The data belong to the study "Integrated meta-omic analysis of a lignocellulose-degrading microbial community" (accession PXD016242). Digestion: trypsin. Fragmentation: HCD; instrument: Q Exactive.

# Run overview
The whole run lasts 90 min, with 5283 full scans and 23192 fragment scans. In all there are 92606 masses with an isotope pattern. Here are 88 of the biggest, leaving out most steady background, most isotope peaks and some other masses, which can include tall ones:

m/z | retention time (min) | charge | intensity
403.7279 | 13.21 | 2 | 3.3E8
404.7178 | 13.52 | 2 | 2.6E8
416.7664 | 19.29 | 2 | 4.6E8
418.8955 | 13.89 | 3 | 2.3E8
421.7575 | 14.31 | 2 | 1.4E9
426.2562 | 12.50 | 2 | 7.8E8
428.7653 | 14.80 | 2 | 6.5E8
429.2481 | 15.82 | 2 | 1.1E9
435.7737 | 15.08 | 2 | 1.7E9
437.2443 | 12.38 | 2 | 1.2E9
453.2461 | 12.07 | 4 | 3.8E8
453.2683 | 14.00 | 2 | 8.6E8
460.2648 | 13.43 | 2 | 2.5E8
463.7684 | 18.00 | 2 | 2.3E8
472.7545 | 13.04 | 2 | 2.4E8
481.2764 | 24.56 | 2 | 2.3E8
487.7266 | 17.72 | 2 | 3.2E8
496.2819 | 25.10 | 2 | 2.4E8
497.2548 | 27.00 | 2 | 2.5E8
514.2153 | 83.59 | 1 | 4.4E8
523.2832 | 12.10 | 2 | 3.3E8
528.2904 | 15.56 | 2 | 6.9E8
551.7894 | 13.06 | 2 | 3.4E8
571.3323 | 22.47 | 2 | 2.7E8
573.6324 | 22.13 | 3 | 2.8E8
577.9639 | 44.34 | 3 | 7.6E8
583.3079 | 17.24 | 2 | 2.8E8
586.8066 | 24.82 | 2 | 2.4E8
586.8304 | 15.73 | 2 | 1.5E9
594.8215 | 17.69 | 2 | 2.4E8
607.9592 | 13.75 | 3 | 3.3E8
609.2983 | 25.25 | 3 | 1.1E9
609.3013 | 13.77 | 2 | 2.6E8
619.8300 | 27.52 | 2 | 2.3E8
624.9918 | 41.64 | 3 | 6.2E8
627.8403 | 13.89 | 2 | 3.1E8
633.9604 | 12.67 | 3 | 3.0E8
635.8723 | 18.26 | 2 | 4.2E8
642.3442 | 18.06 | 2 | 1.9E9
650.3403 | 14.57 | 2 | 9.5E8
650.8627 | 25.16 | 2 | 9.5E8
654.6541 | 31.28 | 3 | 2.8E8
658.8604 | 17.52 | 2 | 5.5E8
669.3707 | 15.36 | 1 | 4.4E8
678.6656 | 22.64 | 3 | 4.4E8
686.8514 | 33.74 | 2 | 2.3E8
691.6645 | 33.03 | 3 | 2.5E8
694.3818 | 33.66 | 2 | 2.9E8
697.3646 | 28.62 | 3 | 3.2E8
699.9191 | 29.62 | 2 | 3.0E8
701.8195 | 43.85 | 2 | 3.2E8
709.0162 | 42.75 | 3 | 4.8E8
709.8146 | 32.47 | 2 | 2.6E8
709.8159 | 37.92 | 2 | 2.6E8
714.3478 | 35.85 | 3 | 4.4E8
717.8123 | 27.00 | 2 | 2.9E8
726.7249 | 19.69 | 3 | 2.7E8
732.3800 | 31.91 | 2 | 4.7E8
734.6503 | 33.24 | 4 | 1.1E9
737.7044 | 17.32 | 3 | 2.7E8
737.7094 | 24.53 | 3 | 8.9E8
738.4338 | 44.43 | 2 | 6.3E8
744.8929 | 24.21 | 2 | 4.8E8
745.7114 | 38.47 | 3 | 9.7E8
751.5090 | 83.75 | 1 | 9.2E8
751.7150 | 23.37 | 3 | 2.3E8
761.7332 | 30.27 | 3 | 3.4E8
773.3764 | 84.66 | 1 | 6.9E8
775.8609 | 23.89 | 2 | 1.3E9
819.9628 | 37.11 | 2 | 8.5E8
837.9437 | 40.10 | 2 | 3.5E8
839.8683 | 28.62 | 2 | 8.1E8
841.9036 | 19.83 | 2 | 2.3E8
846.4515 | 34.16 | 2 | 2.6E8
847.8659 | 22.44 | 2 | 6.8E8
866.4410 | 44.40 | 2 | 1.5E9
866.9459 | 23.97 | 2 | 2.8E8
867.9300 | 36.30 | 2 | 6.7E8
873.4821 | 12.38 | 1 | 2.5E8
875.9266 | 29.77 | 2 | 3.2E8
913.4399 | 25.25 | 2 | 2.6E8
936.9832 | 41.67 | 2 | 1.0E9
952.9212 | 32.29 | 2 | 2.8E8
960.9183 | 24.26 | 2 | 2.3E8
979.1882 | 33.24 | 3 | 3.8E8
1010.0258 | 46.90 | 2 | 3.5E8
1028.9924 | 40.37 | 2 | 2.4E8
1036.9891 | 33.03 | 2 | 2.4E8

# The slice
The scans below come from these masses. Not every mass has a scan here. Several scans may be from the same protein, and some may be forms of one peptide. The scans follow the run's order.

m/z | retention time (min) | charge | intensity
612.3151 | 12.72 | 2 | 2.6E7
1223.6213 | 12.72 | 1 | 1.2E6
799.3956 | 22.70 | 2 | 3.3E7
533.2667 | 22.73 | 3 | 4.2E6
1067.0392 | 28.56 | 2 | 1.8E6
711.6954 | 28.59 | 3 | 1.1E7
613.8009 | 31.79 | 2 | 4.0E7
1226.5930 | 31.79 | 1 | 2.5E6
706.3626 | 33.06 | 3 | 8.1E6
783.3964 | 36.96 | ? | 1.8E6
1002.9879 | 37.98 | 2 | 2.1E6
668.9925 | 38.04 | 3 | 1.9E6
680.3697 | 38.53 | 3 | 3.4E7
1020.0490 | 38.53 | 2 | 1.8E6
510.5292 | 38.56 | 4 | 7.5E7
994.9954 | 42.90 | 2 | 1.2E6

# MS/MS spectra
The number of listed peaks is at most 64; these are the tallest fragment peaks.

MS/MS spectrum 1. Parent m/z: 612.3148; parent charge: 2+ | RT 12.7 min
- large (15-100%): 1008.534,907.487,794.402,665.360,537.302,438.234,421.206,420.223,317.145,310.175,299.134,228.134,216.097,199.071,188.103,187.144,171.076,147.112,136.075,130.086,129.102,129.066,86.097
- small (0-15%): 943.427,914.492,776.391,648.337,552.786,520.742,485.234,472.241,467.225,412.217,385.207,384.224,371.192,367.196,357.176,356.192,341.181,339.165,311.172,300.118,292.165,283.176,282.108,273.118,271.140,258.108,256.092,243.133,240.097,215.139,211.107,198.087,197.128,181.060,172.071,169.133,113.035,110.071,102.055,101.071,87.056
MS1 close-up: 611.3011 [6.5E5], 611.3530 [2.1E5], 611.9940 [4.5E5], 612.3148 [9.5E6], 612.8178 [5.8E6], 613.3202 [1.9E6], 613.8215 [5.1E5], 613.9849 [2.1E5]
Peak identities: 86.097 imm. L/I, 87.056 imm. N, 101.071 imm. Q, 102.055 imm. E, 129.102 y1-H2O, 130.086 y1-NH3, 136.075 imm. Y, 147.112 y1, 187.144 internal-TL-CO, 188.103 a2, 197.128 internal-TL-H2O, 198.087 b2-H2O, 199.071 b2-NH3, 215.139 internal-TL, 216.097 b2, 228.134 internal-QV, 240.097 internal-EQ-H2O, 243.133 internal-LE, 258.108 internal-EQ, 292.165 y2-H2O, 299.134 b3-H2O, 300.118 b3-NH3, 310.175 y2, 317.145 b3, 339.165 internal-EQV-H2O, 356.192 internal-QVQ, 357.176 internal-EQV, 371.192 internal-LEQ, 412.217 b4-H2O, 420.223 y3-H2O, 421.206 y3-NH3, 438.234 y3, 472.241 internal-TLEQ, 485.234 internal-EQVQ, 537.302 y4, 552.786 y9-H2O²⁺, 648.337 y5-NH3, 665.360 y5, 776.391 y6-H2O, 794.402 y6, 907.487 y7, 1008.534 y8
Putative IDs: {"TNTLEQVQYK": "99%"}

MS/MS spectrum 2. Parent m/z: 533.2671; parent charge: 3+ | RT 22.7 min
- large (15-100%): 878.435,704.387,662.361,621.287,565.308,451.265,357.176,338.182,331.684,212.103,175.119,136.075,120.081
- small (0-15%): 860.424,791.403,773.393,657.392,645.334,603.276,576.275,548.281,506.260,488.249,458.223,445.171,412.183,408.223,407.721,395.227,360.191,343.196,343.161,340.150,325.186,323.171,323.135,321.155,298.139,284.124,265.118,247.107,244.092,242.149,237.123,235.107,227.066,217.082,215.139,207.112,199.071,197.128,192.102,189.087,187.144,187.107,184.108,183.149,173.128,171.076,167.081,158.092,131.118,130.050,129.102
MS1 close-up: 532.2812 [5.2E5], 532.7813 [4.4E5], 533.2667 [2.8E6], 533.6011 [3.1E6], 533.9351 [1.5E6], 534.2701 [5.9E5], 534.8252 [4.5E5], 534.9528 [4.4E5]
Peak identities: 136.075 imm. Y, 158.092 y1-NH3, 175.119 y1, 184.108 internal-PN-CO, 187.107 internal-VS, 187.144 internal-TL-CO, 189.087 internal-SE-CO, 197.128 internal-TL-H2O, 199.071 internal-SE-H2O, 212.103 internal-PN, 215.139 internal-TL, 217.082 internal-SE, 237.123 a2, 242.149 internal-LQ, 244.092 internal-QD, 247.107 b2-H2O, 265.118 b2, 321.155 y2-NH3, 323.171 y5-NH3²⁺, 325.186 internal-PNL, 331.684 y5²⁺, 338.182 y2, 343.161 internal-QDV, 343.196 internal-TLQ, 357.176 internal-LQD, 360.191 b3-H2O, 451.265 y3, 458.223 internal-TLQD, 488.249 b4-H2O, 506.260 b4, 548.281 y4-NH3, 565.308 y4, 603.276 b5-H2O, 621.287 b5, 645.334 y5-NH3, 662.361 y5, 773.393 y6-H2O, 791.403 y6, 860.424 y7-H2O, 878.435 y7
Putative IDs: {"YTLQDVSEPNLYR": "99%"}

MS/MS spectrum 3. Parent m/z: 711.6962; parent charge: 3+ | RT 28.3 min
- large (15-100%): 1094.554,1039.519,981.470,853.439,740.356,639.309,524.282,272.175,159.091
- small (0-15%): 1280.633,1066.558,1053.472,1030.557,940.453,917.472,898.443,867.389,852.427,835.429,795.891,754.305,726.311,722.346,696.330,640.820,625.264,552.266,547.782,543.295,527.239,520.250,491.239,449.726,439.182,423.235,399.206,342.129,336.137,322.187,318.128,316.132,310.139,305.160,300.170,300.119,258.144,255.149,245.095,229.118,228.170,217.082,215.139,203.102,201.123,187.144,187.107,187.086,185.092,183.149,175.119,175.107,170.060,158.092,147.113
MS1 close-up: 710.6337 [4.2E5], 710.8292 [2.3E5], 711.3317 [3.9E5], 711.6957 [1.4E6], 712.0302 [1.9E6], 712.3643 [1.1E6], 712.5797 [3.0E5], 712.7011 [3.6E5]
Peak identities: 158.092 y1-NH3, 159.091 imm. W, 175.107 internal-TT-CO, 175.119 y1, 185.092 internal-TT-H2O, 187.144 internal-IT-CO, 203.102 internal-TT, 215.139 internal-IT, 217.082 internal-TD, 228.170 b2, 245.095 internal-PM(ox), 272.175 internal-IW-CO, 300.119 internal-TDT-H2O, 300.170 internal-IW, 305.160 y2-NH3, 310.139 internal-PPD, 316.132 internal-PM(ox)A, 318.128 internal-TDT, 322.187 y2, 342.129 internal-PDE, 423.235 y3, 439.182 internal-PPDE, 491.239 b9²⁺, 524.282 y4, 543.295 b5, 547.782 b10²⁺, 552.266 internal-PPDEI, 625.264 internal-PM(ox)APPD, 639.309 y5, 640.820 b11²⁺, 722.346 y6-H2O, 740.356 y6, 795.891 y13²⁺, 835.429 y7-H2O, 852.427 b8, 853.439 y7, 917.472 b9-CH4SO, 981.470 b9, 1030.557 b10-CH4SO, 1039.519 y8, 1066.558 a10, 1094.554 b10, 1280.633 b11
Putative IDs: {"KVPM(ox)APPDEIWITDTTFR": "99%"}

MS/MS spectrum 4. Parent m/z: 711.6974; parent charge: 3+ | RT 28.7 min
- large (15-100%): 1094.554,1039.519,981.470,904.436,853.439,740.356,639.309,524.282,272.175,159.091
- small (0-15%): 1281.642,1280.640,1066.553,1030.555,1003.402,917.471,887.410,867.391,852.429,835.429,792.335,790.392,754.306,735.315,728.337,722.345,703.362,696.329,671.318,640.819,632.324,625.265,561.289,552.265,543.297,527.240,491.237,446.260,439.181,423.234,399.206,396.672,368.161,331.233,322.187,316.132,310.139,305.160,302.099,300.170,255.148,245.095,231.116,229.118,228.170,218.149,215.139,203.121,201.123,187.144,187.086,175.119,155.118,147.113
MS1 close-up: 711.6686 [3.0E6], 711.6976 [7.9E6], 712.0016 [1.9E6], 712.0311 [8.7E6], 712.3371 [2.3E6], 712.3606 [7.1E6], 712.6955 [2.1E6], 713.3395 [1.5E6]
Same precursor as scan 3 and at about the same time. The peaks in common include that scan's y1, y2, y3, y4, y5, y6, y7 and y8.
Peak identities: 159.091 imm. W, 175.119 y1, 187.144 internal-IT-CO, 215.139 internal-IT, 228.170 b2, 245.095 internal-PM(ox), 272.175 internal-IW-CO, 300.170 internal-IW, 305.160 y2-NH3, 310.139 internal-PPD, 316.132 internal-PM(ox)A, 322.187 y2, 423.234 y3, 439.181 internal-PPDE, 491.237 b9²⁺, 524.282 y4, 543.297 b5, 552.265 internal-PPDEI, 625.265 internal-PM(ox)APPD, 632.324 y10-H2O²⁺, 639.309 y5, 640.819 b11²⁺, 722.345 y6-H2O, 740.356 y6, 835.429 y7-H2O, 852.429 b8, 853.439 y7, 917.471 b9-CH4SO, 981.470 b9, 1030.555 b10-CH4SO, 1039.519 y8, 1066.553 a10, 1094.554 b10, 1280.640 b11, 1281.642 y10
Putative IDs: {"KVPM(ox)APPDEIWITDTTFR": "99%"}

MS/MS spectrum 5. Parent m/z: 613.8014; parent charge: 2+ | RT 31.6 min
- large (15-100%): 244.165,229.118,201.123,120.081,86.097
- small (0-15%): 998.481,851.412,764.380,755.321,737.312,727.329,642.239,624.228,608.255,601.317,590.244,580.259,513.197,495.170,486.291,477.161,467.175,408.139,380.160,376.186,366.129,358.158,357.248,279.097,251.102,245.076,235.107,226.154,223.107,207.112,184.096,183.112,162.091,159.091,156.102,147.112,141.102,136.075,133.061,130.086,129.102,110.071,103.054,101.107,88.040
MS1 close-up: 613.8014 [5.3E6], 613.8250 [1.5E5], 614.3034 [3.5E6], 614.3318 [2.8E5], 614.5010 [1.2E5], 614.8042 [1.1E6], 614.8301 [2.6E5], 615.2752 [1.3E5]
Peak identities: 86.097 imm. L/I, 88.040 a1, 101.107 imm. K, 120.081 imm. F, 129.102 y1-H2O, 130.086 y1-NH3, 136.075 imm. Y, 147.112 y1, 201.123 a2, 207.112 internal-FS-CO, 223.107 internal-SY-CO, 226.154 y2-H2O, 229.118 b2, 235.107 internal-FS, 244.165 y2, 245.076 internal-DE, 251.102 internal-SY, 279.097 internal-YD, 357.248 y3, 358.158 internal-DEI, 366.129 internal-SYD, 376.186 b3, 408.139 internal-YDE, 486.291 y4, 495.170 internal-SYDE, 513.197 internal-FSYD, 601.317 y5, 764.380 y6, 851.412 y7, 998.481 y8
Putative IDs: {"DIFSYDEIPK": "99%"}

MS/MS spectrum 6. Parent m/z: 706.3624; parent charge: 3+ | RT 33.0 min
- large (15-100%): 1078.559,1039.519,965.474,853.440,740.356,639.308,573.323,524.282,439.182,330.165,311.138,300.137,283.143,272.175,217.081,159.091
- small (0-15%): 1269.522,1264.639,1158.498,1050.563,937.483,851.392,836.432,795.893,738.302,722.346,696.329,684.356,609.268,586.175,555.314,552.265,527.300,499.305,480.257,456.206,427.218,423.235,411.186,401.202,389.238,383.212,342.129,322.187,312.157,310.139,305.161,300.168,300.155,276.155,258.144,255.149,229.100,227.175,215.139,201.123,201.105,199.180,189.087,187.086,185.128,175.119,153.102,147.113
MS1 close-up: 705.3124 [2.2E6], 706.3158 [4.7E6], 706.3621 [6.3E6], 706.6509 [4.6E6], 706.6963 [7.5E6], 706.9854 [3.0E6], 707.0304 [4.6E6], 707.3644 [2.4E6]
Relative to scan 3, this peptide measures about 16.00 Da lighter. Recurring here: that scan's y2, y3, y4, y5, y6, y7, y8 and y13²⁺. Moved by the same mass: that scan's b5 to 527.300, b8 to 836.432, b9 to 965.474, b10 to 1078.559, b11 to 1264.639.
Peak identities: 159.091 imm. W, 175.119 y1, 189.087 internal-TD-CO, 201.105 internal-PM-CO, 215.139 internal-IT, 217.081 internal-TD, 229.100 internal-PM, 255.149 b5-H2O²⁺, 272.175 internal-IW-CO, 300.137 internal-PMA, 300.168 internal-IW, 305.161 y2-NH3, 310.139 internal-PPD, 312.157 internal-ITD-H2O, 322.187 y2, 330.165 internal-ITD, 342.129 internal-PDE, 423.235 y3, 439.182 internal-PPDE, 499.305 a5, 524.282 y4, 527.300 b5, 552.265 internal-PPDEI, 609.268 internal-PMAPPD, 639.308 y5, 722.346 y6-H2O, 740.356 y6, 795.893 y13²⁺, 836.432 b8, 853.440 y7, 937.483 a9, 965.474 b9, 1039.519 y8, 1050.563 a10, 1078.559 b10, 1264.639 b11
Putative IDs: {"KVPMAPPDEIWITDTTFR": "99%"}

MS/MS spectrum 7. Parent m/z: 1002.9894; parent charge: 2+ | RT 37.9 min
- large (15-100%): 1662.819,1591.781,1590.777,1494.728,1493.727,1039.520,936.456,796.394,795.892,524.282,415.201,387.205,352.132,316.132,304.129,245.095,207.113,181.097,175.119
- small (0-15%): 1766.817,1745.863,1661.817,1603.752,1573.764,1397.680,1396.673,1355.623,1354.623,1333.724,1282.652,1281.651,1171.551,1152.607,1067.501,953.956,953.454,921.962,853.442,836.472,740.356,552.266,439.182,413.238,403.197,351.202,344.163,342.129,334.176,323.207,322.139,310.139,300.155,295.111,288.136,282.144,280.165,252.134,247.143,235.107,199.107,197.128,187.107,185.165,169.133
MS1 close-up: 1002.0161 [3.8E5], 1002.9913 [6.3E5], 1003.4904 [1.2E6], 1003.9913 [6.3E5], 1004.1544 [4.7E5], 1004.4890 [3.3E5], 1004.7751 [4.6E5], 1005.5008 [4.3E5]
Relative to scan 3, this peptide measures about 128.10 Da lighter. The peaks in common include scan 3's y1, y4, y6, y7, y8 and y13²⁺. Shifted by that mass: scan 3's b5 to 415.201 (b4 here).
Peak identities: 169.133 a2, 175.119 y1, 197.128 b2, 280.165 b3-CH4SO, 310.139 internal-PPD, 316.132 internal-PM(ox)A, 342.129 internal-PDE, 344.163 b3, 351.202 b4-CH4SO, 387.205 a4, 415.201 b4, 439.182 internal-PPDE, 524.282 y4, 552.266 internal-PPDEI, 740.356 y6, 795.892 y13²⁺, 796.394 y13²⁺ iso1, 853.442 y7, 953.454 y16²⁺, 953.956 y16²⁺ iso1, 1039.520 y8, 1152.607 y9, 1281.651 y10, 1282.652 y10 iso1, 1396.673 y11, 1397.680 y11 iso1, 1493.727 y12, 1494.728 y12 iso1, 1573.764 y13-NH3, 1590.777 y13, 1591.781 y13 iso1, 1661.817 y14, 1662.819 y14 iso1
Putative IDs: {"VPM(ox)APPDEIWITDTTFR": "99%"}

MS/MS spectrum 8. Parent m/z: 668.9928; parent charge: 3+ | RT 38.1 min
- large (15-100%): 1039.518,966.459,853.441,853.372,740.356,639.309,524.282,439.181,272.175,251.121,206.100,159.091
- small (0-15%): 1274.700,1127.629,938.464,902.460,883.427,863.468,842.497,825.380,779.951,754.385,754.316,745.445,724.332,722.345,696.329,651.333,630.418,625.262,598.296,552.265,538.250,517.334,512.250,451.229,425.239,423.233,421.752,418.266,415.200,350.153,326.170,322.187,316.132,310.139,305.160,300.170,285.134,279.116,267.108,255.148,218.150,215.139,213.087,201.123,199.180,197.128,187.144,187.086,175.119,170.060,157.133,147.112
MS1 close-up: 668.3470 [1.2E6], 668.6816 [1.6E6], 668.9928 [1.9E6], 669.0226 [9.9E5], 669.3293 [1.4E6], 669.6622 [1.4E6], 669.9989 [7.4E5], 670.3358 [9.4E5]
The same neutral mass as scan 7, in a different charge state and at about the same time. Shared peaks include scan 7's b2, b4, y1, y4, y6, y7 and y8.
Peak identities: 159.091 imm. W, 175.119 y1, 187.144 internal-IT-CO, 197.128 b2, 213.087 internal-PD, 215.139 internal-IT, 272.175 internal-IW-CO, 300.170 internal-IW, 305.160 y2-NH3, 310.139 internal-PPD, 316.132 internal-PM(ox)A, 322.187 y2, 415.200 b4, 423.233 y3, 439.181 internal-PPDE, 512.250 b5, 524.282 y4, 552.265 internal-PPDEI, 625.262 internal-PM(ox)APPD, 639.309 y5, 722.345 y6-H2O, 724.332 b7, 740.356 y6, 825.380 a8, 853.372 b8, 853.441 y7, 902.460 b9-CH4SO, 938.464 a9, 966.459 b9, 1039.518 y8
Putative IDs: {"VPM(ox)APPDEIWITDTTFR": "99%"}
Probable co-eluting peptide: MFAIEHFGVEPDIVSIAK (3+, m/z 668.35): 147.112 y1, 218.150 y2, 279.116 b2, 350.153 b3, 418.266 y4, 517.334 y5, 630.418 y6, 745.445 y7, 842.497 y8, 1127.629 y11, 1274.700 y12

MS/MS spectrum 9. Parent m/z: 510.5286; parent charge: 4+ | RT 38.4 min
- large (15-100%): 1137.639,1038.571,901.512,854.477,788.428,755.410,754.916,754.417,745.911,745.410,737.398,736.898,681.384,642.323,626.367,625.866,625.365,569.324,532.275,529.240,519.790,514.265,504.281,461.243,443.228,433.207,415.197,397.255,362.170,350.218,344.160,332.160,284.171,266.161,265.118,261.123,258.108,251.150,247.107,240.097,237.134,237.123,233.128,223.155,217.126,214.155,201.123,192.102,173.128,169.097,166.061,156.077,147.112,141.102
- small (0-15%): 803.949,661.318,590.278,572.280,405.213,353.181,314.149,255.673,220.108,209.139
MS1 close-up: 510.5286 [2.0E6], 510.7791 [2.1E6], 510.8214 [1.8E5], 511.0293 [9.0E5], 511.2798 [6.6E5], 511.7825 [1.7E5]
Peak identities: 141.102 a2, 147.112 y1, 169.097 b2, 173.128 internal-TV-CO, 201.123 internal-TV, 209.139 internal-VH-CO, 223.155 internal-HL-CO, 233.128 internal-PY-CO, 237.123 internal-YT-CO, 237.134 internal-VH, 240.097 internal-EQ-H2O, 247.107 internal-YT-H2O, 251.150 internal-HL, 255.673 y4²⁺, 258.108 internal-EQ, 261.123 internal-PY, 265.118 internal-YT, 266.161 y2-H2O, 284.171 y2, 314.149 b3-H2O, 332.160 b3, 344.160 internal-PYT-H2O, 350.218 internal-IVH, 362.170 internal-PYT, 397.255 y3, 405.213 a4, 415.197 b4-H2O, 433.207 b4, 504.281 a5, 514.265 b5-H2O, 519.790 y8²⁺, 529.240 internal-HLYD, 532.275 b5, 569.324 y9²⁺, 590.278 internal-PYTVE, 625.365 y5, 625.866 y10²⁺, 626.367 y10²⁺ iso1, 661.318 b6, 681.384 y11-NH3²⁺, 745.410 y12-H2O²⁺, 745.911 y12-H2O²⁺ iso1, 754.417 y12²⁺, 754.916 y12²⁺ iso1, 788.428 y6, 803.949 y13²⁺, 854.477 y14²⁺, 901.512 y7, 1038.571 y8, 1137.639 y9
Putative IDs: {"APYTVEQIVHLYDLLHK": "99%"}

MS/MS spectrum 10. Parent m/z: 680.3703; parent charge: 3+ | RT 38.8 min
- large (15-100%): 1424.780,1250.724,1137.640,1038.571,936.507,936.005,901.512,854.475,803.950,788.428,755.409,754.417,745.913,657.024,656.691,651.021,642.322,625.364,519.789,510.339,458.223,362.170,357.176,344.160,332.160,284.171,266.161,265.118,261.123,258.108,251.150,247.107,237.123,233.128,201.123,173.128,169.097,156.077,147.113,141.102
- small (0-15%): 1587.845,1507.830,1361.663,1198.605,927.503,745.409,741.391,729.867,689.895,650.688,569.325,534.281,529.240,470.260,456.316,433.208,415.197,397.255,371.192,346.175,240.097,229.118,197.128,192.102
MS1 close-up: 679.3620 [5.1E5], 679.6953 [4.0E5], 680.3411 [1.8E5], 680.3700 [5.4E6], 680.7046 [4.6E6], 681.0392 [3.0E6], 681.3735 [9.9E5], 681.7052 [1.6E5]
Same neutral mass as scan 9, at another charge and at about the same time. Shared peaks include scan 9's y7, y8, y8²⁺, y9, y9²⁺, y12²⁺, y13²⁺ and y14²⁺.
Peak identities: 141.102 a2, 147.113 y1, 169.097 b2, 173.128 internal-TV-CO, 201.123 internal-TV, 229.118 internal-VE, 233.128 internal-PY-CO, 237.123 internal-YT-CO, 240.097 internal-EQ-H2O, 247.107 internal-YT-H2O, 251.150 internal-HL, 258.108 internal-EQ, 261.123 internal-PY, 265.118 internal-YT, 266.161 y2-H2O, 284.171 y2, 332.160 b3, 344.160 internal-PYT-H2O, 357.176 internal-VEQ, 362.170 internal-PYT, 371.192 internal-EQI, 397.255 y3, 415.197 b4-H2O, 433.208 b4, 458.223 internal-TVEQ, 470.260 internal-VEQI, 510.339 y4, 519.789 y8²⁺, 529.240 internal-HLYD, 569.325 y9²⁺, 625.364 y5, 656.691 y16³⁺, 657.024 y16³⁺ iso1, 689.895 y11²⁺, 745.409 y12-H2O²⁺, 745.913 y12-H2O²⁺ iso1, 754.417 y12²⁺, 788.428 y6, 803.950 y13²⁺, 854.475 y14²⁺, 901.512 y7, 936.005 y15²⁺, 936.507 y15²⁺ iso1, 1038.571 y8, 1137.640 y9, 1250.724 y10, 1507.830 y12
Putative IDs: {"APYTVEQIVHLYDLLHK": "99%"}

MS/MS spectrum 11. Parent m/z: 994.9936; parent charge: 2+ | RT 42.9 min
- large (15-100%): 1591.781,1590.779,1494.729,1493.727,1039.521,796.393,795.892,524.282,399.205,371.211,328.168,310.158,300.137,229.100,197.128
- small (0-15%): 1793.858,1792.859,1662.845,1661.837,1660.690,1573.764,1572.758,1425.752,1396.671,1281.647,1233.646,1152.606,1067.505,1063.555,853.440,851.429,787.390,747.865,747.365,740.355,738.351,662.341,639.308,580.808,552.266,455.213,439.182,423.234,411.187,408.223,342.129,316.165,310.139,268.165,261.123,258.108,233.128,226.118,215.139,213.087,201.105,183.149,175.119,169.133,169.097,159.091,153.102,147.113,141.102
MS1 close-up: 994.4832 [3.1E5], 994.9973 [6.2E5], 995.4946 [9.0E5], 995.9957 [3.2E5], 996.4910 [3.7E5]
Relative to scan 8, this peptide measures about 15.98 Da lighter. Recurring here: that scan's b2, y1, y3, y4, y5, y6, y7 and y8. Moved by the same mass: that scan's b4 to 399.205.
Peak identities: 141.102 internal-AP-CO, 159.091 imm. W, 169.097 internal-AP, 169.133 a2, 175.119 y1, 197.128 b2, 201.105 internal-PM-CO, 213.087 internal-PD, 215.139 internal-IT, 229.100 internal-PM, 300.137 internal-PMA, 310.139 internal-PPD, 310.158 b3-H2O, 328.168 b3, 342.129 internal-PDE, 371.211 a4, 399.205 b4, 423.234 y3, 439.182 internal-PPDE, 455.213 internal-PDEI, 524.282 y4, 552.266 internal-PPDEI, 639.308 y5, 740.355 y6, 747.365 y12²⁺, 747.865 y12²⁺ iso1, 795.892 y13²⁺, 796.393 y13²⁺ iso1, 853.440 y7, 1039.521 y8, 1152.606 y9, 1281.647 y10, 1396.671 y11, 1493.727 y12, 1494.729 y12 iso1, 1572.758 y13-H2O, 1573.764 y13-NH3, 1590.779 y13, 1591.781 y13 iso1, 1792.859 y15, 1793.858 y15 iso1
Putative IDs: {"VPMAPPDEIWITDTTFR": "99%"}

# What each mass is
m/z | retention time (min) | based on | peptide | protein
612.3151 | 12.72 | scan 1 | TNTLEQVQYK | Pyruvate carboxyltransferase (A3DK73)
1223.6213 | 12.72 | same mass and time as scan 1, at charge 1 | TNTLEQVQYK | Pyruvate carboxyltransferase (A3DK73)
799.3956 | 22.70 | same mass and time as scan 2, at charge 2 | YTLQDVSEPNLYR | Pyruvate carboxyltransferase (A3DK73)
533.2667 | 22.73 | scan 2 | YTLQDVSEPNLYR | Pyruvate carboxyltransferase (A3DK73)
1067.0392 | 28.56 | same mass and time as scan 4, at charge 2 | KVPM(ox)APPDEIWITDTTFR | Pyruvate carboxyltransferase (A3DK73)
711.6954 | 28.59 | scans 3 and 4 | KVPM(ox)APPDEIWITDTTFR | Pyruvate carboxyltransferase (A3DK73)
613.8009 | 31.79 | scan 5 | DIFSYDEIPK | Pyruvate carboxyltransferase (A3DK73)
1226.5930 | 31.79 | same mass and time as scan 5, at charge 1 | DIFSYDEIPK | Pyruvate carboxyltransferase (A3DK73)
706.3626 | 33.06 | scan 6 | KVPMAPPDEIWITDTTFR | Pyruvate carboxyltransferase (A3DK73)
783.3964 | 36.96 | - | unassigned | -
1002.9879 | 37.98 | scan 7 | VPM(ox)APPDEIWITDTTFR | Pyruvate carboxyltransferase (A3DK73)
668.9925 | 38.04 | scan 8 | VPM(ox)APPDEIWITDTTFR | Pyruvate carboxyltransferase (A3DK73)
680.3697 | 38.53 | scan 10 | APYTVEQIVHLYDLLHK | Pyruvate carboxyltransferase (A3DK73)
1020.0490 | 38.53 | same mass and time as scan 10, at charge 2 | APYTVEQIVHLYDLLHK | Pyruvate carboxyltransferase (A3DK73)
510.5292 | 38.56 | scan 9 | APYTVEQIVHLYDLLHK | Pyruvate carboxyltransferase (A3DK73)
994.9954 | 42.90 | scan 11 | VPMAPPDEIWITDTTFR | Pyruvate carboxyltransferase (A3DK73)

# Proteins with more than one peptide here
- Scans 1, 2, 3, 4, 5, 6, 7, 8, 9, 10 and 11: 6 peptides of Pyruvate carboxyltransferase (Cthe_3157, A3DK73, Acetivibrio thermocellus). These scans cover residues 8-40, 47-64 and 71-87 of its 459 residues.